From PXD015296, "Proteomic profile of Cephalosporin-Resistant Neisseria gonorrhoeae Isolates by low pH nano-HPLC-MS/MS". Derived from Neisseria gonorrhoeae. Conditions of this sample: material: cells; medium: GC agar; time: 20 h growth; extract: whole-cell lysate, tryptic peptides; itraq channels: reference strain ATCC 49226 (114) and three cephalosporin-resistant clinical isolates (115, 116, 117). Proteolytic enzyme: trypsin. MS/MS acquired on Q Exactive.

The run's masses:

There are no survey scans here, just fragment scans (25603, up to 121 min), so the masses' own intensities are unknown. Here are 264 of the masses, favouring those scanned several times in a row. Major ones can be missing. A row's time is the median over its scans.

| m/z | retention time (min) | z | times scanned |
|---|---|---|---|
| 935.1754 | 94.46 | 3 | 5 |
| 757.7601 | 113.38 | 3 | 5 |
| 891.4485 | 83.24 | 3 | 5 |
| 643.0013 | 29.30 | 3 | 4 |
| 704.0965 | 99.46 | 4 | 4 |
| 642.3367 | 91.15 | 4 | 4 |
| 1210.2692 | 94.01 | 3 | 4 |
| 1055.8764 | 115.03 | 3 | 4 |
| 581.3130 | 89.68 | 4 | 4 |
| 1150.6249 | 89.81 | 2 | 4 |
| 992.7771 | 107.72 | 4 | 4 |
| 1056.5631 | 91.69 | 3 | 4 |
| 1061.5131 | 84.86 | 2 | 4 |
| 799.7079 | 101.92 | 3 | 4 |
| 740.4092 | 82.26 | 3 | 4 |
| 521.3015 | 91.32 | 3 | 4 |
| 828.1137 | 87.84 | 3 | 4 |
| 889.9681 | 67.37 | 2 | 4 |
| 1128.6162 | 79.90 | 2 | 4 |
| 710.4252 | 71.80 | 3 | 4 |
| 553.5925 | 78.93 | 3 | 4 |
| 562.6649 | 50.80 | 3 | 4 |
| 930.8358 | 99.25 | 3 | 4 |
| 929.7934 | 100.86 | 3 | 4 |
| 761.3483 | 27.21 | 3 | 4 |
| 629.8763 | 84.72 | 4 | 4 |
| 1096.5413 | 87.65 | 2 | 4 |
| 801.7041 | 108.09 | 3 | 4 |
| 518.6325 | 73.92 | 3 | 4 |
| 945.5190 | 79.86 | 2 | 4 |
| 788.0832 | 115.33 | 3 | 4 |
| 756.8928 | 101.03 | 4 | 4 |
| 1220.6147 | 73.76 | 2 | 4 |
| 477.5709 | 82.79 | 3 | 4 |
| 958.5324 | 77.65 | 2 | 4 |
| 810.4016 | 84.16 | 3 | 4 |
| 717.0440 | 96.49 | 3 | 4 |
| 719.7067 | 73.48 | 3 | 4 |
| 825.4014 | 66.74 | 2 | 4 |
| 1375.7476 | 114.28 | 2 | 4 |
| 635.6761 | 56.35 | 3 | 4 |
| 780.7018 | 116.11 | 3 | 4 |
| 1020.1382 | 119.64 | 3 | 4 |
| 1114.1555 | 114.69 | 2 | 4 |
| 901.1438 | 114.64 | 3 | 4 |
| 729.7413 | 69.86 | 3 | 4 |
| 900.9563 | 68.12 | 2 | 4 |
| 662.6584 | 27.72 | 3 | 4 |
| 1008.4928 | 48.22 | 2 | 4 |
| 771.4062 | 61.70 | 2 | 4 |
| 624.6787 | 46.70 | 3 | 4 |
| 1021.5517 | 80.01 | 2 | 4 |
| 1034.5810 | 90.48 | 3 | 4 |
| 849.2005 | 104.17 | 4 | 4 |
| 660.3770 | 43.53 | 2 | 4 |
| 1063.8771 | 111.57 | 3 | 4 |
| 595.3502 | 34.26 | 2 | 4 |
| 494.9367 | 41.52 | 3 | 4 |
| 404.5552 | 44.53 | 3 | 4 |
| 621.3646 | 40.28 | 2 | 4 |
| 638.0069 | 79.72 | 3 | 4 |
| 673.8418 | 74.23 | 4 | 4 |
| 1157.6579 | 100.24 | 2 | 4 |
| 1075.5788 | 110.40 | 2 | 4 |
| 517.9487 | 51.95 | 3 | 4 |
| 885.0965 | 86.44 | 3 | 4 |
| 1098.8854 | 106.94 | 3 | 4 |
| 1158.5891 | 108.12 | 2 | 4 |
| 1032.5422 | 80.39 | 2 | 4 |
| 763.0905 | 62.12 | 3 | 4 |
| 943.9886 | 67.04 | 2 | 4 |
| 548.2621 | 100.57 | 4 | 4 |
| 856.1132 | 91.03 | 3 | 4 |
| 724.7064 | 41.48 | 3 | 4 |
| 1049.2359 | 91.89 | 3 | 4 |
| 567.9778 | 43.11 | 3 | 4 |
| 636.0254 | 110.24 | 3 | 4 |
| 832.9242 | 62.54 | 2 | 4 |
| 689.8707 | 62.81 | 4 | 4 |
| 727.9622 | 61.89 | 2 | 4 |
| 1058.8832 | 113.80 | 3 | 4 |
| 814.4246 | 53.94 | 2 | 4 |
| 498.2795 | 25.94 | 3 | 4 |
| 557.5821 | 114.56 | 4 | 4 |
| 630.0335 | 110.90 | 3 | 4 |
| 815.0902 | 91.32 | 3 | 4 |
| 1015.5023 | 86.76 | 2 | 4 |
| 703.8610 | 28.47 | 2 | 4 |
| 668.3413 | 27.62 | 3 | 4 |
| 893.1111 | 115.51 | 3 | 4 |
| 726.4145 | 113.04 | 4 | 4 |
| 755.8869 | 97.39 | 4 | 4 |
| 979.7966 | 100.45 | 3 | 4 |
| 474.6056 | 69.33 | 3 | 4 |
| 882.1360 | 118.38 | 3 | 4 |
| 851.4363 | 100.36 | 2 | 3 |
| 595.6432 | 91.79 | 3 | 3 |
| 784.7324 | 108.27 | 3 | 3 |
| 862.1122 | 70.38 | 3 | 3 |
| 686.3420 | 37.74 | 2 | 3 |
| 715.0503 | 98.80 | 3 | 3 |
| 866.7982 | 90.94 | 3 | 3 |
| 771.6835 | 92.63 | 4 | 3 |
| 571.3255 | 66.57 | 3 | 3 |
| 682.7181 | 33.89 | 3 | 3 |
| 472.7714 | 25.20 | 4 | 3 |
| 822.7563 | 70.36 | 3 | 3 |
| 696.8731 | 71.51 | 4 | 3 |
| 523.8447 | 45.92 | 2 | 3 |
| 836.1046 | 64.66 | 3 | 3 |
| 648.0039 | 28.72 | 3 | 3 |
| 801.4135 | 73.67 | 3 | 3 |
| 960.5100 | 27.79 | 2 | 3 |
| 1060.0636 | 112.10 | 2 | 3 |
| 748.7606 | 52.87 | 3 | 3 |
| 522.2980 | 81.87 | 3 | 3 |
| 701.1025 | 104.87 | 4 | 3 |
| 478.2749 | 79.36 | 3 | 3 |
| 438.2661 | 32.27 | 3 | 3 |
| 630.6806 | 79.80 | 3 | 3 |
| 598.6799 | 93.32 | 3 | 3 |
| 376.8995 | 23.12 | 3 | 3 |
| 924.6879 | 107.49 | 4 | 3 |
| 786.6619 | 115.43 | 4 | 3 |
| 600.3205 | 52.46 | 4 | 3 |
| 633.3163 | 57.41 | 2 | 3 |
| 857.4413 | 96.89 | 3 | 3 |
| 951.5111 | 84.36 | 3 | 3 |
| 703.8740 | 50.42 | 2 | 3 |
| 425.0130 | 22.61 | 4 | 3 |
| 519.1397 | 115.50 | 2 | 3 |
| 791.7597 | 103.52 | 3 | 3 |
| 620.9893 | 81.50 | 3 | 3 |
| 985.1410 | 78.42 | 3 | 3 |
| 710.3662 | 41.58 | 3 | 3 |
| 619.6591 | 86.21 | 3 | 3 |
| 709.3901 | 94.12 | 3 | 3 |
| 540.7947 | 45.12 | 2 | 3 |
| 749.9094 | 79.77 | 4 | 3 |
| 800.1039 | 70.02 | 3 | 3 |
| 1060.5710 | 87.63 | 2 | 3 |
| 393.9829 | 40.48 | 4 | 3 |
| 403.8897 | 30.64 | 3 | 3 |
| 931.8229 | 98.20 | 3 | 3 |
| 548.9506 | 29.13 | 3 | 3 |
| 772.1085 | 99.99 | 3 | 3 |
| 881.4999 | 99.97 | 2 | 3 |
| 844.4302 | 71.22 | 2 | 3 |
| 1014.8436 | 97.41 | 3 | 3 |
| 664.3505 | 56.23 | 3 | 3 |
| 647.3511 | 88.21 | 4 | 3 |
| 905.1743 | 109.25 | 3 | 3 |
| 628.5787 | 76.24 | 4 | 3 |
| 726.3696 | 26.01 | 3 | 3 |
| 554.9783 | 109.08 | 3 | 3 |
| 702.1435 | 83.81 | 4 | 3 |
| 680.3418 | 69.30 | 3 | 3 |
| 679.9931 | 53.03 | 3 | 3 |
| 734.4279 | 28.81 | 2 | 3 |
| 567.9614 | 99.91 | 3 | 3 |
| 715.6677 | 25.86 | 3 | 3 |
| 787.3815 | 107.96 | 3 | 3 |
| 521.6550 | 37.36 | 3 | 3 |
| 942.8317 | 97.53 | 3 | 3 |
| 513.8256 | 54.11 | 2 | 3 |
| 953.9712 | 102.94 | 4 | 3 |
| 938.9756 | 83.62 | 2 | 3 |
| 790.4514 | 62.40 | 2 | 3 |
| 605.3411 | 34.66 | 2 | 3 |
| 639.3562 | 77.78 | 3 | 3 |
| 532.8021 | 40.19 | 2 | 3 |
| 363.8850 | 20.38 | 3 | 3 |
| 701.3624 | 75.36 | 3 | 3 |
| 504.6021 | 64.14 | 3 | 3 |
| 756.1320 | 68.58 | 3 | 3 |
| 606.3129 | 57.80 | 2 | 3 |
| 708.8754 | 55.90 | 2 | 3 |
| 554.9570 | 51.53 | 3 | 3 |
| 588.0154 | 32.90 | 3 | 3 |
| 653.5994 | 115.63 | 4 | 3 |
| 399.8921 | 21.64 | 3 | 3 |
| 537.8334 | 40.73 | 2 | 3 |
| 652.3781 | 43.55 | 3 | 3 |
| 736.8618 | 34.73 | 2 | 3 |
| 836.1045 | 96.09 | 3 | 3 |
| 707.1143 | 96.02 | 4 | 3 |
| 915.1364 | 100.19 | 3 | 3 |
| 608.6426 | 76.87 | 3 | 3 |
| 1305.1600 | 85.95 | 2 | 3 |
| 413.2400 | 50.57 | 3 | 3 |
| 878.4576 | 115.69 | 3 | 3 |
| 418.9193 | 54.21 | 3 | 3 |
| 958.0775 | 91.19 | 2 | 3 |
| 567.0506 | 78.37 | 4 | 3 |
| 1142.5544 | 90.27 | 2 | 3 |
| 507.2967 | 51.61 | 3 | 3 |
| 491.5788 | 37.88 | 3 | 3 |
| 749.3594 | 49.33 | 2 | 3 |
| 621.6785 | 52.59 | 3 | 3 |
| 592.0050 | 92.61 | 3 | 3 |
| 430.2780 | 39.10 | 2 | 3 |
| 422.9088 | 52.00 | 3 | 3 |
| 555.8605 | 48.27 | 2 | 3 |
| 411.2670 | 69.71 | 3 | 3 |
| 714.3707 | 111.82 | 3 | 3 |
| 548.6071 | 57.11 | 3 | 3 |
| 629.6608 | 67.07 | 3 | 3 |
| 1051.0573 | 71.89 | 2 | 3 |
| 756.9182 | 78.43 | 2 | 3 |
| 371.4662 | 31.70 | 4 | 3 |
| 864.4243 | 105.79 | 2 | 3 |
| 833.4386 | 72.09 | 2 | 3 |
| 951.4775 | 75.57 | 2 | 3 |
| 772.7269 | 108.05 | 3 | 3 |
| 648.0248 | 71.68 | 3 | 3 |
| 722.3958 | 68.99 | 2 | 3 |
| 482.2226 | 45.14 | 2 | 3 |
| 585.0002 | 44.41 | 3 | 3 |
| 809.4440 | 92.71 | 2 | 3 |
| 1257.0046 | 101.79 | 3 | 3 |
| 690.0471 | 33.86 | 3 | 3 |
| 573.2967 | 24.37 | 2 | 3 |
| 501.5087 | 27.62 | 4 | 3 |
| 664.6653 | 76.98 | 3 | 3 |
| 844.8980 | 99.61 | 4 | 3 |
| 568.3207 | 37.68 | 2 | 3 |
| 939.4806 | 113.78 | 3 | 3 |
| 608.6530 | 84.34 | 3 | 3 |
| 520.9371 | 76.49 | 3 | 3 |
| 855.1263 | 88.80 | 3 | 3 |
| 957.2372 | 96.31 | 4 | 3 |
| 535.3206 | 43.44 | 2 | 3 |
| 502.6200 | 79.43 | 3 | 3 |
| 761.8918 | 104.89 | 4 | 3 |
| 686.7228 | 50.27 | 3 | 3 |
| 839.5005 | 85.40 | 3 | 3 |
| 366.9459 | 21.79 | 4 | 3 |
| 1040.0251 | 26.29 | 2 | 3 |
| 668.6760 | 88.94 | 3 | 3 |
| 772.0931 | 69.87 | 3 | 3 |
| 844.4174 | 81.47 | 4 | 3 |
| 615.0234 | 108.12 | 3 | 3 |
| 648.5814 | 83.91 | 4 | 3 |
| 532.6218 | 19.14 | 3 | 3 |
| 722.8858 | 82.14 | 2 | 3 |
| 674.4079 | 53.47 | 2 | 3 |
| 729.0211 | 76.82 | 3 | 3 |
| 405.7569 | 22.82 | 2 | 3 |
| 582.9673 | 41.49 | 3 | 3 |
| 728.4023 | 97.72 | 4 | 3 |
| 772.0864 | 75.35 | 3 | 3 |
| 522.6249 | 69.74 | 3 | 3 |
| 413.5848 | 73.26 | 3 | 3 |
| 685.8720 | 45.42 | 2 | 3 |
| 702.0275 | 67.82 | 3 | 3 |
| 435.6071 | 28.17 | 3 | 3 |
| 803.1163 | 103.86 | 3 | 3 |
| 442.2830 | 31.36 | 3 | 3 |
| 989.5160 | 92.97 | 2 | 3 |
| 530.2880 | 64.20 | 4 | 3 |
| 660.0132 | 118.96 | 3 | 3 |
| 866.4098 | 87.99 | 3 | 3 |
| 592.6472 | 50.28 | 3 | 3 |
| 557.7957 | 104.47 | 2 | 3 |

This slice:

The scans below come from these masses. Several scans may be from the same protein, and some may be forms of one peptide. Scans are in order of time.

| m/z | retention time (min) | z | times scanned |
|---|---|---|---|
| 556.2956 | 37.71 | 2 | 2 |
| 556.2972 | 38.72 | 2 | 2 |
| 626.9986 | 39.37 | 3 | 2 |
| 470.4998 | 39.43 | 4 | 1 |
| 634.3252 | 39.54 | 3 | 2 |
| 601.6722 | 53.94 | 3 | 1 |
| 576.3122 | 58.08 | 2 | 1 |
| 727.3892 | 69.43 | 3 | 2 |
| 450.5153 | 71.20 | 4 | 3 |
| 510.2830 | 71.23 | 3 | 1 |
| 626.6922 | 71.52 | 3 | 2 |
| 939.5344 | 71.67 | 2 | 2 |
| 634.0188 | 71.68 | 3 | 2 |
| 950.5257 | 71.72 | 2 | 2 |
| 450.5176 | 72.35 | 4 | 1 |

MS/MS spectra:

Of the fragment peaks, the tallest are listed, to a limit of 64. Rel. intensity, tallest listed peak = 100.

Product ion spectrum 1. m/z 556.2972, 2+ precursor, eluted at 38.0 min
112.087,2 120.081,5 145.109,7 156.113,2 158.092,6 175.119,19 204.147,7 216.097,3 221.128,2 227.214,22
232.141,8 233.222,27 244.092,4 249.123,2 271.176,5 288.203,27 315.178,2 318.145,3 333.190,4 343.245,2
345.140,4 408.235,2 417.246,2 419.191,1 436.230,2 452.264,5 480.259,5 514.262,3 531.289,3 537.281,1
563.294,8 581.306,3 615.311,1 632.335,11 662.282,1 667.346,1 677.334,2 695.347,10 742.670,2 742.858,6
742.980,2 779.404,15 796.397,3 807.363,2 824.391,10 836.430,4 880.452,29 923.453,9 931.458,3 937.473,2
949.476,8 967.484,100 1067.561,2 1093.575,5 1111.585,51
Best match: (itraq4)-STFTNELR [secure, 99%]
Peak annotations:
112.087,2[imm. R-NH3] 120.081,5[imm. F] 145.109,7[cleaved tag] 156.113,2[n/a] 158.092,6[y1-NH3] 175.119,19[y1] 204.147,7[a1] 216.097,3[internal TN] 221.128,2[internal TF-CO] 227.214,22[n/a]
232.141,8[b1] 233.222,27[n/a] 244.092,4[internal NE] 249.123,2[internal TF] 271.176,5[y2-NH3] 288.203,27[y2] 315.178,2[b2-H2O] 318.145,3[n/a] 333.190,4[b2] 343.245,2[n/a]
345.140,4[internal TNE] 408.235,2[n/a] 417.246,2[y3] 419.191,1[n/a] 436.230,2[n/a] 452.264,5[a3] 480.259,5[b3] 514.262,3[y4-NH3] 531.289,3[y4] 537.281,1[n/a]
563.294,8[b4-H2O] 581.306,3[b4] 615.311,1[y5-NH3] 632.335,11[y5] 662.282,1[n/a] 667.346,1[n/a] 677.334,2[b5-H2O] 695.347,10[b5] 742.670,2[n/a] 742.858,6[n/a]
742.980,2[n/a] 779.404,15[y6] 796.397,3[a6] 807.363,2[b6-NH3] 824.391,10[b6] 836.430,4[n/a] 880.452,29[y7] 923.453,9[n/a] 931.458,3[n/a] 937.473,2[b7]
949.476,8[n/a] 967.484,100[n/a] 1067.561,2[n/a] 1093.575,5[n/a] 1111.585,51[p]

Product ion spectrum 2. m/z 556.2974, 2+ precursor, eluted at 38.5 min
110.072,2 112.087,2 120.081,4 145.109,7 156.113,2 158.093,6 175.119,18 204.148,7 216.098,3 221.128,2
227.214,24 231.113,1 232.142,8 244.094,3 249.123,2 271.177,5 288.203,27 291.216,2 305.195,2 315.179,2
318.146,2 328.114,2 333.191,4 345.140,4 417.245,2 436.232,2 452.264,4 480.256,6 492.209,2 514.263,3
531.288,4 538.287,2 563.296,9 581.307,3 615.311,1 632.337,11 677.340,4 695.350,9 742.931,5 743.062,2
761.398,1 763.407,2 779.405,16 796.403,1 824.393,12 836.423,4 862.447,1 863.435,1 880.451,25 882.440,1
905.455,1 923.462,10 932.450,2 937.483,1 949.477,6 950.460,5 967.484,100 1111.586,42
Same precursor as scan 1. Shared peaks include scan 1's b7, y1, y2, y3, y4, y5, y6 and y7.
Best match: (itraq4)-STFTNELR [secure, 99%]
Peak annotations:
110.072,2[n/a] 112.087,2[imm. R-NH3] 120.081,4[imm. F] 145.109,7[cleaved tag] 156.113,2[n/a] 158.093,6[y1-NH3] 175.119,18[y1] 204.148,7[a1] 216.098,3[internal TN] 221.128,2[internal TF-CO]
227.214,24[n/a] 231.113,1[internal TF-H2O] 232.142,8[b1] 244.094,3[internal NE] 249.123,2[internal TF] 271.177,5[y2-NH3] 288.203,27[y2] 291.216,2[n/a] 305.195,2[a2] 315.179,2[b2-H2O]
318.146,2[n/a] 328.114,2[n/a] 333.191,4[b2] 345.140,4[internal TNE] 417.245,2[y3] 436.232,2[n/a] 452.264,4[a3] 480.256,6[b3] 492.209,2[internal FTNE] 514.263,3[y4-NH3]
531.288,4[y4] 538.287,2[n/a] 563.296,9[b4-H2O] 581.307,3[b4] 615.311,1[y5-NH3] 632.337,11[y5] 677.340,4[b5-H2O] 695.350,9[b5] 742.931,5[n/a] 743.062,2[n/a]
761.398,1[y6-H2O] 763.407,2[n/a] 779.405,16[y6] 796.403,1[n/a] 824.393,12[b6] 836.423,4[n/a] 862.447,1[y7-H2O] 863.435,1[y7-NH3] 880.451,25[y7] 882.440,1[n/a]
905.455,1[n/a] 923.462,10[n/a] 932.450,2[n/a] 937.483,1[b7] 949.477,6[n/a] 950.460,5[n/a] 967.484,100[n/a] 1111.586,42[p]

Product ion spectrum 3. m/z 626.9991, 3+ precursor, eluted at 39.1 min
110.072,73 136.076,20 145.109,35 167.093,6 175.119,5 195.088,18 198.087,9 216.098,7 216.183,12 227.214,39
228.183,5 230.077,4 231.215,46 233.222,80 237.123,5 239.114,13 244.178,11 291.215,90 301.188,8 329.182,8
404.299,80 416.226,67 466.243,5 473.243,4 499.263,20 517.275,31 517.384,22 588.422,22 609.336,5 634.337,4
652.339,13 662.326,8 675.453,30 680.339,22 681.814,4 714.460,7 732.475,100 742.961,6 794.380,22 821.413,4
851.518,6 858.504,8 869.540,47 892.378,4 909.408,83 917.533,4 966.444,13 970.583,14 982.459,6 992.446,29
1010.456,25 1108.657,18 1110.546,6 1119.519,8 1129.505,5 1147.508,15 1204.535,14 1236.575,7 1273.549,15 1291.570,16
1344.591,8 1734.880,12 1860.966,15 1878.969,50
Best match: (itraq4)-VGDTYNDTHGSAIIK(itraq4) [secure, 99%]
Peak annotations:
110.072,73[imm. H] 136.076,20[imm. Y] 145.109,35[cleaved tag] 167.093,6[internal HG-CO] 175.119,5[n/a] 195.088,18[internal HG] 198.087,9[internal GSA-H2O] 216.098,7[internal GSA] 216.183,12[a1] 227.214,39[n/a]
228.183,5[n/a] 230.077,4[internal ND] 231.215,46[n/a] 233.222,80[n/a] 237.123,5[n/a] 239.114,13[internal TH] 244.178,11[b1] 291.215,90[y1] 301.188,8[n/a] 329.182,8[internal GSAI]
404.299,80[y2] 416.226,67[b3] 466.243,5[n/a] 473.243,4[n/a] 499.263,20[b4-H2O] 517.275,31[b4] 517.384,22[y3] 588.422,22[y4] 609.336,5[n/a] 634.337,4[n/a]
652.339,13[a5] 662.326,8[b5-H2O] 675.453,30[y5] 680.339,22[b5] 681.814,4[b12 2+] 714.460,7[y6-H2O] 732.475,100[y6] 742.961,6[n/a] 794.380,22[b6] 821.413,4[n/a]
851.518,6[y7-H2O] 858.504,8[n/a] 869.540,47[y7] 892.378,4[b7-NH3] 909.408,83[b7] 917.533,4[n/a] 966.444,13[n/a] 970.583,14[y8] 982.459,6[a8] 992.446,29[b8-H2O]
1010.456,25[b8] 1108.657,18[n/a] 1110.546,6[n/a] 1119.519,8[a9] 1129.505,5[b9-H2O] 1147.508,15[b9] 1204.535,14[b10] 1236.575,7[n/a] 1273.549,15[b11-H2O] 1291.570,16[b11]
1344.591,8[b12-H2O] 1734.880,12[n/a] 1860.966,15[n/a] 1878.969,50[n/a]

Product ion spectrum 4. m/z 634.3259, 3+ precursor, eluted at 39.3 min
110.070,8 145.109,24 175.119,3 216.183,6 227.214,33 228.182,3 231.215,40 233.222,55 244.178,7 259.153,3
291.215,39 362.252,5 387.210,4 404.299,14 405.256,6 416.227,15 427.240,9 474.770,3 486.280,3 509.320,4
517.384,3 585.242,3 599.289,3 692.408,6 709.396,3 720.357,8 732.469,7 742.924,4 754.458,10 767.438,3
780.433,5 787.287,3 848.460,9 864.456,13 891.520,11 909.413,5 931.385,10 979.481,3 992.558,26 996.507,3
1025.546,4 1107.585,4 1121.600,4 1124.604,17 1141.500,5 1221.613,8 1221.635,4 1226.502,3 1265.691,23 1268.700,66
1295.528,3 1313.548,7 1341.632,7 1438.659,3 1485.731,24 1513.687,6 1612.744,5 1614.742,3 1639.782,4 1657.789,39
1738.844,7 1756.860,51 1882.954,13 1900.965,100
Best match: none found

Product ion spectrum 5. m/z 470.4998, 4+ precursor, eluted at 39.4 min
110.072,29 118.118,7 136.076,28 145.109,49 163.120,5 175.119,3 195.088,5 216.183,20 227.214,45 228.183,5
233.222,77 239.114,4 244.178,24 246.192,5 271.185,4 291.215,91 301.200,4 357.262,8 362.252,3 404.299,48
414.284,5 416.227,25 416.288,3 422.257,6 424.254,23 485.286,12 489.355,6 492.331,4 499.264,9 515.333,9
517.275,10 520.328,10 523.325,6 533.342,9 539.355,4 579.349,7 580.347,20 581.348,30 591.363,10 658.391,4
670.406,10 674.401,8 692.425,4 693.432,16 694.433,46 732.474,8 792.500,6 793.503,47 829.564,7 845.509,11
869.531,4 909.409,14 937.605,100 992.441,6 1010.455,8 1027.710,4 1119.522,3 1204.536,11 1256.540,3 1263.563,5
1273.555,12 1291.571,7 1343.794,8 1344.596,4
Same neutral mass as scan 3, at another charge and at about the same time. Shared peaks include scan 3's b7, b8, b10, b11, y1, y2, y6 and y7.
Best match: (itraq4)-VGDTYNDTHGSAIIK(itraq4) [secure, 99%]
Peak annotations:
110.072,29[imm. H] 118.118,7[n/a] 136.076,28[imm. Y] 145.109,49[cleaved tag] 163.120,5[n/a] 175.119,3[n/a] 195.088,5[n/a] 216.183,20[a1] 227.214,45[n/a] 228.183,5[n/a]
233.222,77[n/a] 239.114,4[n/a] 244.178,24[b1] 246.192,5[n/a] 271.185,4[n/a] 291.215,91[y1] 301.200,4[b2] 357.262,8[n/a] 362.252,3[n/a] 404.299,48[y2]
414.284,5[n/a] 416.227,25[b3] 416.288,3[n/a] 422.257,6[n/a] 424.254,23[n/a] 485.286,12[n/a] 489.355,6[n/a] 492.331,4[n/a] 499.264,9[b4-H2O] 515.333,9[n/a]
517.275,10[b4] 520.328,10[n/a] 523.325,6[n/a] 533.342,9[n/a] 539.355,4[n/a] 579.349,7[n/a] 580.347,20[n/a] 581.348,30[n/a] 591.363,10[n/a] 658.391,4[n/a]
670.406,10[n/a] 674.401,8[n/a] 692.425,4[n/a] 693.432,16[n/a] 694.433,46[n/a] 732.474,8[y6] 792.500,6[n/a] 793.503,47[n/a] 829.564,7[n/a] 845.509,11[n/a]
869.531,4[y7] 909.409,14[b7] 937.605,100[n/a] 992.441,6[b8-H2O] 1010.455,8[b8] 1027.710,4[n/a] 1119.522,3[n/a] 1204.536,11[b10] 1256.540,3[n/a] 1263.563,5[n/a]
1273.555,12[b11-H2O] 1291.571,7[b11] 1343.794,8[n/a] 1344.596,4[b12-H2O]
Looks chimeric with: (itraq4)-VLYAM(ox)HELK(itraq4) (3+), giving b2 at 357.262 | b3 at 520.328 | y3 at 533.342 | b4 at 591.363 | y4 at 670.406

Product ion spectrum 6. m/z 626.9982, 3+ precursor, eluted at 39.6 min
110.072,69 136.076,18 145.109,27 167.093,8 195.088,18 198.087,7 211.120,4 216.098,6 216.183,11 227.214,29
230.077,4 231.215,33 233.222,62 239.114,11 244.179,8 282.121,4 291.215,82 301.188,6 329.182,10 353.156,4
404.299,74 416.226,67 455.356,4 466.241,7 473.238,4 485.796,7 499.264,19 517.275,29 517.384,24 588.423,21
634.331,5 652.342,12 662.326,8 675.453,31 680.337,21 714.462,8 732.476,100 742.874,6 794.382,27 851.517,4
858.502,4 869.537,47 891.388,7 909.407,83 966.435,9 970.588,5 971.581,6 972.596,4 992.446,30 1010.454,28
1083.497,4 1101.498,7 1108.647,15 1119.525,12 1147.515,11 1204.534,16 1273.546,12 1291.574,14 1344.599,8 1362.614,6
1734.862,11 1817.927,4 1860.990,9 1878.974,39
The same neutral mass as scan 5, at another charge and at about the same time. Recurring here: scan 5's b7, b8, b10, b11, y1, y2, y6 and y7.
Best match: (itraq4)-VGDTYNDTHGSAIIK(itraq4) [secure, 99%]
Peak annotations:
110.072,69[imm. H] 136.076,18[imm. Y] 145.109,27[cleaved tag] 167.093,8[internal HG-CO] 195.088,18[internal HG] 198.087,7[internal GSA-H2O] 211.120,4[internal TH-CO] 216.098,6[internal GSA] 216.183,11[a1] 227.214,29[n/a]
230.077,4[internal ND] 231.215,33[n/a] 233.222,62[n/a] 239.114,11[internal TH] 244.179,8[b1] 282.121,4[internal HGS] 291.215,82[y1] 301.188,6[n/a] 329.182,10[internal GSAI] 353.156,4[internal HGSA]
404.299,74[y2] 416.226,67[b3] 455.356,4[n/a] 466.241,7[n/a] 473.238,4[n/a] 485.796,7[y8 2+] 499.264,19[b4-H2O] 517.275,29[b4] 517.384,24[y3] 588.423,21[y4]
634.331,5[n/a] 652.342,12[a5] 662.326,8[b5-H2O] 675.453,31[y5] 680.337,21[b5] 714.462,8[y6-H2O] 732.476,100[y6] 742.874,6[n/a] 794.382,27[b6] 851.517,4[y7-H2O]
858.502,4[n/a] 869.537,47[y7] 891.388,7[n/a] 909.407,83[b7] 966.435,9[n/a] 970.588,5[y8] 971.581,6[n/a] 972.596,4[n/a] 992.446,30[b8-H2O] 1010.454,28[b8]
1083.497,4[n/a] 1101.498,7[n/a] 1108.647,15[n/a] 1119.525,12[a9] 1147.515,11[b9] 1204.534,16[b10] 1273.546,12[b11-H2O] 1291.574,14[b11] 1344.599,8[b12-H2O] 1362.614,6[b12]
1734.862,11[n/a] 1817.927,4[n/a] 1860.990,9[n/a] 1878.974,39[p]

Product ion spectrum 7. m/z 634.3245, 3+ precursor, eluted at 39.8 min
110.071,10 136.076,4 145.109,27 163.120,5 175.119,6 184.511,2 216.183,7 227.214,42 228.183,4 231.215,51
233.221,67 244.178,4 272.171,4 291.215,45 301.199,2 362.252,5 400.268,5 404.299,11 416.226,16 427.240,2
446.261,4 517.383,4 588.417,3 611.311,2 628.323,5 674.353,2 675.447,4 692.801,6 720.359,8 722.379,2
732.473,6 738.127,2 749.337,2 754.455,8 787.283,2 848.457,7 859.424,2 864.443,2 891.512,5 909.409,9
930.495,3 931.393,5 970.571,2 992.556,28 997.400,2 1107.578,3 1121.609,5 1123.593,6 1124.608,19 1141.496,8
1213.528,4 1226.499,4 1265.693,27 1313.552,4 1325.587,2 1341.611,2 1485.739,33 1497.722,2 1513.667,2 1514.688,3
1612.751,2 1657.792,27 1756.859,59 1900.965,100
Best match: unidentified

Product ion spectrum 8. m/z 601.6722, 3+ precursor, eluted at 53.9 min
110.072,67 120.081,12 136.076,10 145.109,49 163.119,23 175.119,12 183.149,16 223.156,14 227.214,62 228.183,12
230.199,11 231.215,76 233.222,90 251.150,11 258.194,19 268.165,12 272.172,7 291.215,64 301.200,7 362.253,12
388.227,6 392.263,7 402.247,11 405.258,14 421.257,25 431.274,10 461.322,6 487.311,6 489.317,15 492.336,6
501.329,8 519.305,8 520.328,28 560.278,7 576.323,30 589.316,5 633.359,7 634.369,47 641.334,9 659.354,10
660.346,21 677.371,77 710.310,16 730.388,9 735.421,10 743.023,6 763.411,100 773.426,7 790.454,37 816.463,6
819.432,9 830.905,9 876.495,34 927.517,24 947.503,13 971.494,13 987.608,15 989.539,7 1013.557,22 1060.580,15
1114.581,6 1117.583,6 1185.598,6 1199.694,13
Best match: (itraq4)-IYVNEIHITGNNK(itraq4) [secure, 99%]
Peak annotations:
110.072,67[imm. H] 120.081,12[n/a] 136.076,10[imm. Y] 145.109,49[cleaved tag] 163.119,23[n/a] 175.119,12[n/a] 183.149,16[n/a] 223.156,14[internal IH-CO] 227.214,62[n/a] 228.183,12[n/a]
230.199,11[a1] 231.215,76[n/a] 233.222,90[n/a] 251.150,11[internal IH] 258.194,19[b1] 268.165,12[n/a] 272.172,7[n/a] 291.215,64[y1] 301.200,7[n/a] 362.253,12[n/a]
388.227,6[n/a] 392.263,7[n/a] 402.247,11[n/a] 405.258,14[y2] 421.257,25[b2] 431.274,10[n/a] 461.322,6[n/a] 487.311,6[n/a] 489.317,15[n/a] 492.336,6[a3]
501.329,8[n/a] 519.305,8[y3] 520.328,28[b3] 560.278,7[n/a] 576.323,30[y4] 589.316,5[n/a] 633.359,7[n/a] 634.369,47[b4] 641.334,9[n/a] 659.354,10[y5-H2O]
660.346,21[y5-NH3] 677.371,77[y5] 710.310,16[n/a] 730.388,9[n/a] 735.421,10[a5] 743.023,6[n/a] 763.411,100[b5] 773.426,7[n/a] 790.454,37[y6] 816.463,6[n/a]
819.432,9[n/a] 830.905,9[n/a] 876.495,34[b6] 927.517,24[y7] 947.503,13[n/a] 971.494,13[n/a] 987.608,15[n/a] 989.539,7[n/a] 1013.557,22[b7] 1060.580,15[n/a]
1114.581,6[n/a] 1117.583,6[n/a] 1185.598,6[n/a] 1199.694,13[n/a]

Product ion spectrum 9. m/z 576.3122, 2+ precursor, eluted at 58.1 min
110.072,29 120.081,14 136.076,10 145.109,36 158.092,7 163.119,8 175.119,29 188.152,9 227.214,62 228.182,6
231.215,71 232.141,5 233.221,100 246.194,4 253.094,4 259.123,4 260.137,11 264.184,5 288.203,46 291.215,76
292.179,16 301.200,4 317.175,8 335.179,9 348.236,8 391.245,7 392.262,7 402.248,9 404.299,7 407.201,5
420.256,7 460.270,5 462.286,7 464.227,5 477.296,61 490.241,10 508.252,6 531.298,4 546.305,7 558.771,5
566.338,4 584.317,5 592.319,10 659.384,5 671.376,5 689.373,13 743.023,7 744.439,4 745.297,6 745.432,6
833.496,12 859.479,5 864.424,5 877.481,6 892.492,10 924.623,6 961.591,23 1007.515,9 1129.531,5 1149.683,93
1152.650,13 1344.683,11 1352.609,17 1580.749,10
Best match: (itraq4)-DFTIQDIR [secure, 98%]
Peak annotations:
110.072,29[n/a] 120.081,14[imm. F] 136.076,10[n/a] 145.109,36[cleaved tag] 158.092,7[y1-NH3] 163.119,8[n/a] 175.119,29[y1] 188.152,9[n/a] 227.214,62[n/a] 228.182,6[n/a]
231.215,71[n/a] 232.141,5[a1] 233.221,100[n/a] 246.194,4[n/a] 253.094,4[n/a] 259.123,4[n/a] 260.137,11[b1] 264.184,5[n/a] 288.203,46[y2] 291.215,76[n/a]
292.179,16[n/a] 301.200,4[n/a] 317.175,8[n/a] 335.179,9[n/a] 348.236,8[n/a] 391.245,7[n/a] 392.262,7[n/a] 402.248,9[n/a] 404.299,7[n/a] 407.201,5[b2]
420.256,7[n/a] 460.270,5[n/a] 462.286,7[n/a] 464.227,5[n/a] 477.296,61[n/a] 490.241,10[b3-H2O] 508.252,6[b3] 531.298,4[y4] 546.305,7[n/a] 558.771,5[n/a]
566.338,4[n/a] 584.317,5[n/a] 592.319,10[n/a] 659.384,5[n/a] 671.376,5[n/a] 689.373,13[n/a] 743.023,7[n/a] 744.439,4[n/a] 745.297,6[n/a] 745.432,6[y6]
833.496,12[n/a] 859.479,5[n/a] 864.424,5[b6] 877.481,6[n/a] 892.492,10[y7] 924.623,6[n/a] 961.591,23[n/a] 1007.515,9[n/a] 1129.531,5[n/a] 1149.683,93[n/a]
1152.650,13[n/a] 1344.683,11[n/a] 1352.609,17[n/a] 1580.749,10[n/a]

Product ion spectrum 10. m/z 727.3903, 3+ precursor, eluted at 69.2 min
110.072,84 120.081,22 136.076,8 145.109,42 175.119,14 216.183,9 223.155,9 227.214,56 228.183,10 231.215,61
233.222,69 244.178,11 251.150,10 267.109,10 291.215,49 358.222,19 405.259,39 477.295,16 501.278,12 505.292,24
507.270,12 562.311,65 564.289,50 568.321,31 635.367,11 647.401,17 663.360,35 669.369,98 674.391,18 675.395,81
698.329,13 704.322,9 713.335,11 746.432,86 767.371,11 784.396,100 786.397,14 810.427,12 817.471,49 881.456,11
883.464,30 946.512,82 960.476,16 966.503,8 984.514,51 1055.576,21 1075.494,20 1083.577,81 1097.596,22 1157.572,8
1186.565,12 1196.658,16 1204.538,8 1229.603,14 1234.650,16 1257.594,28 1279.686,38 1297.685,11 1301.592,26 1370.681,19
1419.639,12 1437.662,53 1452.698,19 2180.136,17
Best match: (itraq4)-VNFGLAAEHLTVN(deam)TYNK(itraq4) [secure, 99%]
Peak annotations:
110.072,84[imm. H] 120.081,22[imm. F] 136.076,8[imm. Y] 145.109,42[cleaved tag] 175.119,14[n/a] 216.183,9[a1] 223.155,9[internal HL-CO] 227.214,56[n/a] 228.183,10[n/a] 231.215,61[n/a]
233.222,69[n/a] 244.178,11[b1] 251.150,10[internal HL] 267.109,10[internal EH] 291.215,49[y1] 358.222,19[b2] 405.259,39[y2] 477.295,16[a3] 501.278,12[n/a] 505.292,24[b3]
507.270,12[n/a] 562.311,65[b4] 564.289,50[n/a] 568.321,31[y3] 635.367,11[n/a] 647.401,17[a5] 663.360,35[n/a] 669.369,98[y4] 674.391,18[n/a] 675.395,81[b5]
698.329,13[n/a] 704.322,9[n/a] 713.335,11[n/a] 746.432,86[b6] 767.371,11[y5-NH3] 784.396,100[y5] 786.397,14[n/a] 810.427,12[n/a] 817.471,49[b7] 881.456,11[n/a]
883.464,30[y6] 946.512,82[b8] 960.476,16[n/a] 966.503,8[y7-H2O] 984.514,51[y7] 1055.576,21[a9] 1075.494,20[n/a] 1083.577,81[b9] 1097.596,22[y8] 1157.572,8[n/a]
1186.565,12[n/a] 1196.658,16[b10] 1204.538,8[n/a] 1229.603,14[n/a] 1234.650,16[y9] 1257.594,28[n/a] 1279.686,38[b11-H2O] 1297.685,11[n/a] 1301.592,26[n/a] 1370.681,19[n/a]
1419.639,12[n/a] 1437.662,53[n/a] 1452.698,19[n/a] 2180.136,17[n/a]

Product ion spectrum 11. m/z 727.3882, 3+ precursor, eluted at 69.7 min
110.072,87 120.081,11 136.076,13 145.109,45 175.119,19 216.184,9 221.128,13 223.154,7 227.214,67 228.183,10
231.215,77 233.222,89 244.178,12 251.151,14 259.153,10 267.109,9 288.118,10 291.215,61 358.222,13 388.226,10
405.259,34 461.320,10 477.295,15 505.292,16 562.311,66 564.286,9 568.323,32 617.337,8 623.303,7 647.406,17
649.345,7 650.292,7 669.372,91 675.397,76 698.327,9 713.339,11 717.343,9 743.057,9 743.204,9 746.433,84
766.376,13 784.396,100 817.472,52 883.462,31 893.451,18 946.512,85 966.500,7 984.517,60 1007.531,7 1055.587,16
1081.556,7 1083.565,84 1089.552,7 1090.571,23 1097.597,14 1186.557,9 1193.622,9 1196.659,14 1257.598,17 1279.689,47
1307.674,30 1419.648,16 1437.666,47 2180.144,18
The same precursor as scan 10. The peaks in common include scan 10's y1, y2, y3, y4, y5, y6, y7 and y8.
Best match: (itraq4)-VNFGLAAEHLTVN(deam)TYNK(itraq4) [secure, 99%]
Peak annotations:
110.072,87[imm. H] 120.081,11[imm. F] 136.076,13[imm. Y] 145.109,45[cleaved tag] 175.119,19[n/a] 216.184,9[a1] 221.128,13[n/a] 223.154,7[internal HL-CO] 227.214,67[n/a] 228.183,10[n/a]
231.215,77[n/a] 233.222,89[n/a] 244.178,12[b1] 251.151,14[internal HL] 259.153,10[n/a] 267.109,9[internal EH] 288.118,10[n/a] 291.215,61[y1] 358.222,13[b2] 388.226,10[y2-NH3]
405.259,34[y2] 461.320,10[n/a] 477.295,15[a3] 505.292,16[b3] 562.311,66[b4] 564.286,9[n/a] 568.323,32[y3] 617.337,8[n/a] 623.303,7[n/a] 647.406,17[n/a]
649.345,7[n/a] 650.292,7[n/a] 669.372,91[y4] 675.397,76[b5] 698.327,9[n/a] 713.339,11[n/a] 717.343,9[n/a] 743.057,9[n/a] 743.204,9[n/a] 746.433,84[b6]
766.376,13[y5-H2O] 784.396,100[y5] 817.472,52[b7] 883.462,31[y6] 893.451,18[n/a] 946.512,85[b8] 966.500,7[y7-H2O] 984.517,60[y7] 1007.531,7[n/a] 1055.587,16[n/a]
1081.556,7[n/a] 1083.565,84[b9] 1089.552,7[n/a] 1090.571,23[n/a] 1097.597,14[y8] 1186.557,9[n/a] 1193.622,9[n/a] 1196.659,14[b10] 1257.598,17[n/a] 1279.689,47[b11-H2O]
1307.674,30[n/a] 1419.648,16[n/a] 1437.666,47[n/a] 2180.144,18[n/a]

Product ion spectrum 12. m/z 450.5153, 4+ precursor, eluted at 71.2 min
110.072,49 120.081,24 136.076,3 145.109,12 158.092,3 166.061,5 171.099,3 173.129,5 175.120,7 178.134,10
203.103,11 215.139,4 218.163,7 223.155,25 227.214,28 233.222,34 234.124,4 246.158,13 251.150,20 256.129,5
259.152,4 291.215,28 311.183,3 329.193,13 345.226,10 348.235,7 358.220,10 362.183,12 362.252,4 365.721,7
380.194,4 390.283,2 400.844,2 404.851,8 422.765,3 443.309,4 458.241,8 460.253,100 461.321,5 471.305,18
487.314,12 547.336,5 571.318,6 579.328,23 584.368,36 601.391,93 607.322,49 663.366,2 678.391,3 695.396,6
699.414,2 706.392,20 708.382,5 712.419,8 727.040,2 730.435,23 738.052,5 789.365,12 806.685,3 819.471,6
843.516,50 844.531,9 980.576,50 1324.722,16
Best match: (itraq4)-TVDFVLHIEPGRK(itraq4) [secure, 99%]
Peak annotations:
110.072,49[imm. H] 120.081,24[imm. F] 136.076,3[n/a] 145.109,12[cleaved tag] 158.092,3[n/a] 166.061,5[n/a] 171.099,3[n/a] 173.129,5[n/a] 175.120,7[n/a] 178.134,10[n/a]
203.103,11[n/a] 215.139,4[n/a] 218.163,7[a1] 223.155,25[internal LH-CO] 227.214,28[n/a] 233.222,34[n/a] 234.124,4[n/a] 246.158,13[b1] 251.150,20[internal LH] 256.129,5[n/a]
259.152,4[n/a] 291.215,28[y1] 311.183,3[internal PGR] 329.193,13[n/a] 345.226,10[b2] 348.235,7[n/a] 358.220,10[n/a] 362.183,12[internal HIE-H2O] 362.252,4[n/a] 365.721,7[y5 2+]
380.194,4[internal HIE] 390.283,2[n/a] 400.844,2[n/a] 404.851,8[n/a] 422.765,3[n/a] 443.309,4[n/a] 458.241,8[n/a] 460.253,100[b3] 461.321,5[n/a] 471.305,18[n/a]
487.314,12[y3-NH3] 547.336,5[y8 2+] 571.318,6[n/a] 579.328,23[a4] 584.368,36[y4-NH3] 601.391,93[y4] 607.322,49[b4] 663.366,2[n/a] 678.391,3[a5] 695.396,6[n/a]
699.414,2[n/a] 706.392,20[b5] 708.382,5[n/a] 712.419,8[y5-H2O] 727.040,2[n/a] 730.435,23[y5] 738.052,5[n/a] 789.365,12[n/a] 806.685,3[n/a] 819.471,6[b6]
843.516,50[y6] 844.531,9[n/a] 980.576,50[y7] 1324.722,16[n/a]

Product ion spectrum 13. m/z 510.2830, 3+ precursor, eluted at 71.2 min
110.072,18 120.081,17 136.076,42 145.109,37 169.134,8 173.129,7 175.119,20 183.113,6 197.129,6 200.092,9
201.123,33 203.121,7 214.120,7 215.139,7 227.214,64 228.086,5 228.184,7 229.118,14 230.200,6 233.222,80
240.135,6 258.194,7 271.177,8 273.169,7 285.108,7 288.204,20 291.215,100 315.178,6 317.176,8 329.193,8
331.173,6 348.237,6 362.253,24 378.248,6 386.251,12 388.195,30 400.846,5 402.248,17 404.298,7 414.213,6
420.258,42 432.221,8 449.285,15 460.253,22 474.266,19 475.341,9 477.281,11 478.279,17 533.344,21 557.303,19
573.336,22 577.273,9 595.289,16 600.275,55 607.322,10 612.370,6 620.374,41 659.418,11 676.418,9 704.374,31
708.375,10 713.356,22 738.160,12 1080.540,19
Best match: unidentified

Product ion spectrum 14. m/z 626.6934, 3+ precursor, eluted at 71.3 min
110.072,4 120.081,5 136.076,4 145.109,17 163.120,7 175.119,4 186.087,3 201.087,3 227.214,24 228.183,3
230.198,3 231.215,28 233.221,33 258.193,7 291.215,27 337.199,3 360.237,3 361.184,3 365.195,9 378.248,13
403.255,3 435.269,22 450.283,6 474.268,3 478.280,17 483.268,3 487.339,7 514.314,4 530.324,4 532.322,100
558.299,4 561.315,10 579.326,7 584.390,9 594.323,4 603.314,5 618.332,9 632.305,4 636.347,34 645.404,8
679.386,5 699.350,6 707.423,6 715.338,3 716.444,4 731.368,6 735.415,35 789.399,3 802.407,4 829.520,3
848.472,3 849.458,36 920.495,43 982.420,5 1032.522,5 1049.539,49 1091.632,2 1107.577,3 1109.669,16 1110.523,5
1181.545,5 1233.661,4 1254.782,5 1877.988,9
Best match: (itraq4)-GYLTGVNAEIALPGSK(itraq4) [secure, 99%]
Peak annotations:
110.072,4[n/a] 120.081,5[n/a] 136.076,4[imm. Y] 145.109,17[cleaved tag] 163.120,7[n/a] 175.119,4[n/a] 186.087,3[internal NA] 201.087,3[internal AE] 227.214,24[n/a] 228.183,3[n/a]
230.198,3[n/a] 231.215,28[n/a] 233.221,33[n/a] 258.193,7[n/a] 291.215,27[y1] 337.199,3[a2] 360.237,3[y2-H2O] 361.184,3[n/a] 365.195,9[b2] 378.248,13[y2]
403.255,3[n/a] 435.269,22[y3] 450.283,6[a3] 474.268,3[n/a] 478.280,17[b3] 483.268,3[n/a] 487.339,7[n/a] 514.314,4[y4-H2O] 530.324,4[n/a] 532.322,100[y4]
558.299,4[n/a] 561.315,10[b4-H2O] 579.326,7[b4] 584.390,9[n/a] 594.323,4[n/a] 603.314,5[n/a] 618.332,9[b5-H2O] 632.305,4[n/a] 636.347,34[b5] 645.404,8[y5]
679.386,5[n/a] 699.350,6[n/a] 707.423,6[a6] 715.338,3[n/a] 716.444,4[y6] 731.368,6[n/a] 735.415,35[b6] 789.399,3[n/a] 802.407,4[n/a] 829.520,3[y7]
848.472,3[n/a] 849.458,36[b7] 920.495,43[b8] 982.420,5[n/a] 1032.522,5[b9-NH3] 1049.539,49[b9] 1091.632,2[n/a] 1107.577,3[n/a] 1109.669,16[n/a] 1110.523,5[n/a]
1181.545,5[n/a] 1233.661,4[b11] 1254.782,5[n/a] 1877.988,9[n/a]

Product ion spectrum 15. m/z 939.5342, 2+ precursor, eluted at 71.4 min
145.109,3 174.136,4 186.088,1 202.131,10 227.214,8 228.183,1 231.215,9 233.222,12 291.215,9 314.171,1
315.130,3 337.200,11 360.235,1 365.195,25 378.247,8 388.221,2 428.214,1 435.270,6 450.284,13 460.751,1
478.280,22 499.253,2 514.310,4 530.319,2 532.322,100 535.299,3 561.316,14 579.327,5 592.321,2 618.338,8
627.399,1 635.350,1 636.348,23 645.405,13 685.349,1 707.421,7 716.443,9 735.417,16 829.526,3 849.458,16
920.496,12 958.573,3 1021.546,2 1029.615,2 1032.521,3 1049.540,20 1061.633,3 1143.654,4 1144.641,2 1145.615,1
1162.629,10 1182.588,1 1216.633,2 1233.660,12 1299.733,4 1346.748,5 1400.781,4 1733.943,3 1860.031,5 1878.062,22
Same neutral mass as scan 14, in a different charge state and at about the same time. The peaks in common include that scan's b11, y1, y2, y3, y4, y5, y6 and y7.
Best match: (itraq4)-GYLTGVNAEIALPGSK(itraq4) [secure, 99%]
Peak annotations:
145.109,3[cleaved tag] 174.136,4[a1] 186.088,1[internal NA] 202.131,10[b1] 227.214,8[n/a] 228.183,1[n/a] 231.215,9[n/a] 233.222,12[n/a] 291.215,9[y1] 314.171,1[internal AEI]
315.130,3[internal NAE] 337.200,11[a2] 360.235,1[y2-H2O] 365.195,25[b2] 378.247,8[y2] 388.221,2[n/a] 428.214,1[internal NAEI] 435.270,6[y3] 450.284,13[a3] 460.751,1[n/a]
478.280,22[b3] 499.253,2[n/a] 514.310,4[y4-H2O] 530.319,2[n/a] 532.322,100[y4] 535.299,3[n/a] 561.316,14[b4-H2O] 579.327,5[b4] 592.321,2[n/a] 618.338,8[b5-H2O]
627.399,1[y5-H2O] 635.350,1[n/a] 636.348,23[b5] 645.405,13[y5] 685.349,1[n/a] 707.421,7[a6] 716.443,9[y6] 735.417,16[b6] 829.526,3[y7] 849.458,16[b7]
920.496,12[b8] 958.573,3[y8] 1021.546,2[a9] 1029.615,2[y9] 1032.521,3[b9-NH3] 1049.540,20[b9] 1061.633,3[n/a] 1143.654,4[y10] 1144.641,2[n/a] 1145.615,1[n/a]
1162.629,10[b10] 1182.588,1[n/a] 1216.633,2[b11-NH3] 1233.660,12[b11] 1299.733,4[y12] 1346.748,5[b12] 1400.781,4[y13] 1733.943,3[n/a] 1860.031,5[n/a] 1878.062,22[p]

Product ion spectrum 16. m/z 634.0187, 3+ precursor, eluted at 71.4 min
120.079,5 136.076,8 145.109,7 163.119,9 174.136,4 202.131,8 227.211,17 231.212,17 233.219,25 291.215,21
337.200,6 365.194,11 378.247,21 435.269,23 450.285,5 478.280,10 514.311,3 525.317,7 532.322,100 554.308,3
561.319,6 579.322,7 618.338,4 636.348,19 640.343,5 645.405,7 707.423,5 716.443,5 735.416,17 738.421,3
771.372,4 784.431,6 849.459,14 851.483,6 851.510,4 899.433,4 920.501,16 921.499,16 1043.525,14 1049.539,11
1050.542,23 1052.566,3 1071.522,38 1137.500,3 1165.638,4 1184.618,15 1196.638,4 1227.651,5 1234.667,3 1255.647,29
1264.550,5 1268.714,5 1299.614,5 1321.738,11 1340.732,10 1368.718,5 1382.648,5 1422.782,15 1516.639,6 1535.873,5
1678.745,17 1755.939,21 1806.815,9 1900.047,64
Against scan 14, the neutral mass is about 21.98 Da heavier. Recurring here: scan 14's b7, b8, y1, y2, y3, y4, y5 and y6. Shifted by that mass: that scan's b9 to 1071.522, b11 to 1255.647.
Best match: (itraq4)-GYLTGVNAEIALPGSK(itraq4) with a sodium ion in place of a proton (+21.982 Da) (unlocalised) [probable, 90%]
Peak annotations:
120.079,5[n/a] 136.076,8[imm. Y] 145.109,7[cleaved tag] 163.119,9[n/a] 174.136,4[a1] 202.131,8[b1] 227.211,17[n/a] 231.212,17[n/a] 233.219,25[n/a] 291.215,21[y1]
337.200,6[a2] 365.194,11[b2] 378.247,21[y2] 435.269,23[y3] 450.285,5[a3] 478.280,10[b3] 514.311,3[y4-H2O] 525.317,7[n/a] 532.322,100[y4] 554.308,3[n/a]
561.319,6[b4-H2O] 579.322,7[b4] 618.338,4[b5-H2O] 636.348,19[b5] 640.343,5[n/a] 645.405,7[y5] 707.423,5[a6] 716.443,5[y6] 735.416,17[b6] 738.421,3[n/a]
771.372,4[n/a] 784.431,6[n/a] 849.459,14[b7] 851.483,6[n/a] 851.510,4[n/a] 899.433,4[n/a] 920.501,16[b8] 921.499,16[b8 iso1] 1043.525,14[a9] 1049.539,11[n/a]
1050.542,23[n/a] 1052.566,3[n/a] 1071.522,38[b9] 1137.500,3[n/a] 1165.638,4[y10] 1184.618,15[b10] 1196.638,4[n/a] 1227.651,5[a11] 1234.667,3[n/a] 1255.647,29[b11]
1264.550,5[n/a] 1268.714,5[n/a] 1299.614,5[n/a] 1321.738,11[n/a] 1340.732,10[a12] 1368.718,5[b12] 1382.648,5[n/a] 1422.782,15[y13] 1516.639,6[n/a] 1535.873,5[n/a]
1678.745,17[n/a] 1755.939,21[n/a] 1806.815,9[n/a] 1900.047,64[p]

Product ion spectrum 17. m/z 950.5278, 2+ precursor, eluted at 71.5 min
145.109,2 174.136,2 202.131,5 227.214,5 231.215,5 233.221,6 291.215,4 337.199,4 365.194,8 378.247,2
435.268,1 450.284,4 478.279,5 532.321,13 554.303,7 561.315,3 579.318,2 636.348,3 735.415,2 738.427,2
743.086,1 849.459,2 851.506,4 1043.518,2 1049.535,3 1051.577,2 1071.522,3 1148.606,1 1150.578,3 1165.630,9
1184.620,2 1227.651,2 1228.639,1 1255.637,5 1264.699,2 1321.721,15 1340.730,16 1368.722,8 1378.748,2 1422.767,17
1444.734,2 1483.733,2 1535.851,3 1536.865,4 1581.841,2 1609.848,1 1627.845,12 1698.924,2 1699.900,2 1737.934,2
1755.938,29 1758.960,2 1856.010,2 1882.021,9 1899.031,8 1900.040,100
The same neutral mass and time as scan 16, whose b10, b11, b12, y2, y3, y4, y10 and y13 recur. So this is probably the same peptide, though this scan can't settle it alone.
Best match: unidentified

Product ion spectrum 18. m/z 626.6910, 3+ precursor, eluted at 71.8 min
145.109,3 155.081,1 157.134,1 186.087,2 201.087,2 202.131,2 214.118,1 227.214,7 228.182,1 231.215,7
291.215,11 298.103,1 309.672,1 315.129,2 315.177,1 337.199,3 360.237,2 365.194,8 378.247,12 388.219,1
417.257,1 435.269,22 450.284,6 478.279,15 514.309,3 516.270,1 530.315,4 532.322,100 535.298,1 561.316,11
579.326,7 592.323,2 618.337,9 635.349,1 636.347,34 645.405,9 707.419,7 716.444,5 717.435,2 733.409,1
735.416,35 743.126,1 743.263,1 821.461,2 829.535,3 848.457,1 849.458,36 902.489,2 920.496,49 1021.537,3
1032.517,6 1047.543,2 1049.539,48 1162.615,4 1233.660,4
Same neutral mass as scan 15, in a different charge state and at about the same time. Shared peaks include that scan's b11, y1, y2, y3, y4, y5, y6 and y7.
Best match: (itraq4)-GYLTGVNAEIALPGSK(itraq4) [secure, 99%]
Peak annotations:
145.109,3[cleaved tag] 155.081,1[internal PG] 157.134,1[n/a] 186.087,2[internal NA] 201.087,2[internal AE] 202.131,2[b1] 214.118,1[internal VN] 227.214,7[n/a] 228.182,1[n/a] 231.215,7[n/a]
291.215,11[y1] 298.103,1[n/a] 309.672,1[n/a] 315.129,2[internal NAE] 315.177,1[n/a] 337.199,3[a2] 360.237,2[y2-H2O] 365.194,8[b2] 378.247,12[y2] 388.219,1[n/a]
417.257,1[y3-H2O] 435.269,22[y3] 450.284,6[a3] 478.279,15[b3] 514.309,3[y4-H2O] 516.270,1[n/a] 530.315,4[n/a] 532.322,100[y4] 535.298,1[n/a] 561.316,11[b4-H2O]
579.326,7[b4] 592.323,2[n/a] 618.337,9[b5-H2O] 635.349,1[n/a] 636.347,34[b5] 645.405,9[y5] 707.419,7[a6] 716.444,5[y6] 717.435,2[n/a] 733.409,1[n/a]
735.416,35[b6] 743.126,1[n/a] 743.263,1[n/a] 821.461,2[a7] 829.535,3[y7] 848.457,1[n/a] 849.458,36[b7] 902.489,2[b8-H2O] 920.496,49[b8] 1021.537,3[a9]
1032.517,6[b9-NH3] 1047.543,2[n/a] 1049.539,48[b9] 1162.615,4[b10] 1233.660,4[b11]

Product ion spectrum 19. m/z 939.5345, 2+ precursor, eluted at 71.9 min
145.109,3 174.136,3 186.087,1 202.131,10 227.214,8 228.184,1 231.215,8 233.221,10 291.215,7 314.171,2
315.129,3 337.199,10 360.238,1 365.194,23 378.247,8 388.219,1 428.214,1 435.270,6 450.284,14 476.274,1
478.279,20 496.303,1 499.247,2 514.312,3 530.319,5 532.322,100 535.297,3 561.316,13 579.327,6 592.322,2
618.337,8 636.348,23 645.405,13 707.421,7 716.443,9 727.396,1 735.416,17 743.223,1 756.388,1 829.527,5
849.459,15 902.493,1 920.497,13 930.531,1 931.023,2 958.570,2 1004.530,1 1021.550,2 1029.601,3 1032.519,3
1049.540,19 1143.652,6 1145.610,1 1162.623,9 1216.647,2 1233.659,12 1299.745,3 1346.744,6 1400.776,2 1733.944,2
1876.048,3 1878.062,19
Same precursor as scan 15. Recurring here: scan 15's y5, y6, y7, y8, y9, y10, y12 and y13.
Best match: (itraq4)-GYLTGVNAEIALPGSK(itraq4) [secure, 99%]
Peak annotations:
145.109,3[cleaved tag] 174.136,3[a1] 186.087,1[internal NA] 202.131,10[b1] 227.214,8[n/a] 228.184,1[n/a] 231.215,8[n/a] 233.221,10[n/a] 291.215,7[y1] 314.171,2[internal AEI]
315.129,3[internal NAE] 337.199,10[a2] 360.238,1[y2-H2O] 365.194,23[b2] 378.247,8[y2] 388.219,1[n/a] 428.214,1[internal NAEI] 435.270,6[y3] 450.284,14[a3] 476.274,1[n/a]
478.279,20[b3] 496.303,1[n/a] 499.247,2[n/a] 514.312,3[y4-H2O] 530.319,5[n/a] 532.322,100[y4] 535.297,3[n/a] 561.316,13[b4-H2O] 579.327,6[b4] 592.322,2[n/a]
618.337,8[b5-H2O] 636.348,23[b5] 645.405,13[y5] 707.421,7[a6] 716.443,9[y6] 727.396,1[n/a] 735.416,17[b6] 743.223,1[n/a] 756.388,1[n/a] 829.527,5[y7]
849.459,15[b7] 902.493,1[b8-H2O] 920.497,13[b8] 930.531,1[p-H2O 2+] 931.023,2[p-NH3 2+] 958.570,2[y8] 1004.530,1[n/a] 1021.550,2[a9] 1029.601,3[y9] 1032.519,3[b9-NH3]
1049.540,19[b9] 1143.652,6[y10] 1145.610,1[n/a] 1162.623,9[b10] 1216.647,2[n/a] 1233.659,12[b11] 1299.745,3[y12] 1346.744,6[b12] 1400.776,2[y13] 1733.944,2[n/a]
1876.048,3[n/a] 1878.062,19[p]

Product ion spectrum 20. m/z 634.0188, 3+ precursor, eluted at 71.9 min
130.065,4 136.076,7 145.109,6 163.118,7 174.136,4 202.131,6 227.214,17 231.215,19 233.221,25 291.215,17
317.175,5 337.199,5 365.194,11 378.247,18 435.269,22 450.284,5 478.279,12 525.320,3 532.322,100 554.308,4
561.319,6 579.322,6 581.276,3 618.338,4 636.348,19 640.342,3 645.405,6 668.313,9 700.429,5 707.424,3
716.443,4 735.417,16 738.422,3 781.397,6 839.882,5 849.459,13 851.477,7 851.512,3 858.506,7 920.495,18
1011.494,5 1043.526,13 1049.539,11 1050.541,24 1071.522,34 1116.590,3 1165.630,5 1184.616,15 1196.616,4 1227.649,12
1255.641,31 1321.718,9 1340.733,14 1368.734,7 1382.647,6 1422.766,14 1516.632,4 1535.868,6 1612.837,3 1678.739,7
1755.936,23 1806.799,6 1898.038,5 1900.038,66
The same precursor as scan 16. The peaks in common include scan 16's y1, y2, y3, y4, y5, y6, y10 and y13.
Best match: (itraq4)-GYLTGVNAEIALPGSK(itraq4) and a sodium ion in place of a proton (+21.982 Da), position not fixed by the fragments [probable, 90%]
Peak annotations:
130.065,4[n/a] 136.076,7[imm. Y] 145.109,6[cleaved tag] 163.118,7[n/a] 174.136,4[a1] 202.131,6[b1] 227.214,17[n/a] 231.215,19[n/a] 233.221,25[n/a] 291.215,17[y1]
317.175,5[n/a] 337.199,5[a2] 365.194,11[b2] 378.247,18[y2] 435.269,22[y3] 450.284,5[a3] 478.279,12[b3] 525.320,3[n/a] 532.322,100[y4] 554.308,4[n/a]
561.319,6[b4-H2O] 579.322,6[b4] 581.276,3[n/a] 618.338,4[b5-H2O] 636.348,19[b5] 640.342,3[n/a] 645.405,6[y5] 668.313,9[n/a] 700.429,5[n/a] 707.424,3[a6]
716.443,4[y6] 735.417,16[b6] 738.422,3[n/a] 781.397,6[n/a] 839.882,5[n/a] 849.459,13[b7] 851.477,7[n/a] 851.512,3[n/a] 858.506,7[n/a] 920.495,18[b8]
1011.494,5[n/a] 1043.526,13[a9] 1049.539,11[n/a] 1050.541,24[n/a] 1071.522,34[b9] 1116.590,3[n/a] 1165.630,5[y10] 1184.616,15[b10] 1196.616,4[n/a] 1227.649,12[a11]
1255.641,31[b11] 1321.718,9[y12] 1340.733,14[a12] 1368.734,7[b12] 1382.647,6[n/a] 1422.766,14[y13] 1516.632,4[n/a] 1535.868,6[n/a] 1612.837,3[n/a] 1678.739,7[n/a]
1755.936,23[n/a] 1806.799,6[n/a] 1898.038,5[n/a] 1900.038,66[p]

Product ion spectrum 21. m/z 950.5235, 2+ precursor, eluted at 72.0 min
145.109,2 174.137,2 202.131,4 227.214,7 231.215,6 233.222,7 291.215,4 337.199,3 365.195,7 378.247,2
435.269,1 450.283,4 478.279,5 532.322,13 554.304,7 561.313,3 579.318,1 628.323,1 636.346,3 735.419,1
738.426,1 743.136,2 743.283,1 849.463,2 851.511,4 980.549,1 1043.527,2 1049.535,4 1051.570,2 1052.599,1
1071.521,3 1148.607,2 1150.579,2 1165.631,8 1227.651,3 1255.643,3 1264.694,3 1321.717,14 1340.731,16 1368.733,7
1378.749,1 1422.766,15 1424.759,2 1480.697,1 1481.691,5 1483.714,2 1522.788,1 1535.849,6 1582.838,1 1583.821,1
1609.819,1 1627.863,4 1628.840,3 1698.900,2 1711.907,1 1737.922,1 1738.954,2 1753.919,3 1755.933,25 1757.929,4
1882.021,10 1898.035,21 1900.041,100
The same neutral mass and time as scan 16, whose b9, b11, b12, y2, y3, y4, y10 and y13 are here too. So this is probably the same peptide, although on its own this scan gives no match.
Best match: no peptide assigned

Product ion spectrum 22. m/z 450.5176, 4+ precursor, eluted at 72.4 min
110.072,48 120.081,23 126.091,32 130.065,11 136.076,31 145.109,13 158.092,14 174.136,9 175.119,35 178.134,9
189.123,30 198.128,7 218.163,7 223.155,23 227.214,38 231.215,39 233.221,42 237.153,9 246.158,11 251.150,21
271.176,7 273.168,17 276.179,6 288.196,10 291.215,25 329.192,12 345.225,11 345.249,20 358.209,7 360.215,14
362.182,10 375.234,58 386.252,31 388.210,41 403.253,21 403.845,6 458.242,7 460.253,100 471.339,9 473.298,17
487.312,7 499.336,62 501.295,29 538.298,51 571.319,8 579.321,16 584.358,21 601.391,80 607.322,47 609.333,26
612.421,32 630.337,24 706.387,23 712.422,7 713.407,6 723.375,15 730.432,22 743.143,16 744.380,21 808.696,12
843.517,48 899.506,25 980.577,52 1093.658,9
Same precursor as scan 12. The peaks in common include scan 12's b3, b4, b5, y1, y4, y5, y6 and y7.
Best match: (itraq4)-TVDFVLHIEPGRK(itraq4) [secure, 99%]
Peak annotations:
110.072,48[imm. H] 120.081,23[imm. F] 126.091,32[n/a] 130.065,11[n/a] 136.076,31[n/a] 145.109,13[cleaved tag] 158.092,14[n/a] 174.136,9[n/a] 175.119,35[n/a] 178.134,9[n/a]
189.123,30[n/a] 198.128,7[n/a] 218.163,7[a1] 223.155,23[n/a] 227.214,38[n/a] 231.215,39[n/a] 233.221,42[n/a] 237.153,9[n/a] 246.158,11[b1] 251.150,21[n/a]
271.176,7[n/a] 273.168,17[n/a] 276.179,6[n/a] 288.196,10[n/a] 291.215,25[y1] 329.192,12[n/a] 345.225,11[b2] 345.249,20[n/a] 358.209,7[n/a] 360.215,14[n/a]
362.182,10[n/a] 375.234,58[n/a] 386.252,31[n/a] 388.210,41[n/a] 403.253,21[n/a] 403.845,6[n/a] 458.242,7[n/a] 460.253,100[b3] 471.339,9[n/a] 473.298,17[n/a]
487.312,7[y3-NH3] 499.336,62[n/a] 501.295,29[n/a] 538.298,51[n/a] 571.319,8[n/a] 579.321,16[n/a] 584.358,21[n/a] 601.391,80[y4] 607.322,47[b4] 609.333,26[n/a]
612.421,32[n/a] 630.337,24[n/a] 706.387,23[b5] 712.422,7[y5-H2O] 713.407,6[y5-NH3] 723.375,15[n/a] 730.432,22[y5] 743.143,16[n/a] 744.380,21[n/a] 808.696,12[n/a]
843.517,48[y6] 899.506,25[n/a] 980.577,52[y7] 1093.658,9[y8]

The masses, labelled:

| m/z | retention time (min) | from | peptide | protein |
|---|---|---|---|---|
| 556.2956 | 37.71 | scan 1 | (itraq4)-STFTNELR | bamA |
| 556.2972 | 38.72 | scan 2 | (itraq4)-STFTNELR | bamA |
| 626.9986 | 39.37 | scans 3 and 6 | (itraq4)-VGDTYNDTHGSAIIK(itraq4) | bamA |
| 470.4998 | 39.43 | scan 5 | (itraq4)-VGDTYNDTHGSAIIK(itraq4) | bamA |
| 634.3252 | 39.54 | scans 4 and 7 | unassigned | - |
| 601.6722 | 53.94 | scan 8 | (itraq4)-IYVNEIHITGNNK(itraq4) | bamA |
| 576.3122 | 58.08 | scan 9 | (itraq4)-DFTIQDIR | bamA |
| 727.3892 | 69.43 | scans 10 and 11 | (itraq4)-VNFGLAAEHLTVN(deam)TYNK(itraq4) | bamA |
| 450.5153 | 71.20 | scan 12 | (itraq4)-TVDFVLHIEPGRK(itraq4) | bamA |
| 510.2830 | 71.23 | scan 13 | unassigned | - |
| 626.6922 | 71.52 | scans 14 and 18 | (itraq4)-GYLTGVNAEIALPGSK(itraq4) | bamA |
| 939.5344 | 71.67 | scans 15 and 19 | (itraq4)-GYLTGVNAEIALPGSK(itraq4) | bamA |
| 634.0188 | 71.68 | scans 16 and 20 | (itraq4)-GYLTGVNAEIALPGSK(itraq4) plus a sodium ion in place of a proton (+21.982 Da), site not determined | bamA |
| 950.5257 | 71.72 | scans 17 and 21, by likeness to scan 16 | (itraq4)-GYLTGVNAEIALPGSK(itraq4), carrying a sodium ion in place of a proton (+21.982 Da) at an undetermined site | bamA |
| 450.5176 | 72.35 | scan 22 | (itraq4)-TVDFVLHIEPGRK(itraq4) | bamA |

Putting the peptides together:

- Scans 1, 2, 3, 5, 6, 8, 9, 10, 11, 12, 14, 15, 16, 18, 19, 20 and 22: 7 peptides of Outer membrane protein assembly factor BamA (bamA, A0A6L2UI29). These scans cover residues 22-29, 49-63, 334-359, 527-543, 590-605 and 742-749 of its 792 residues.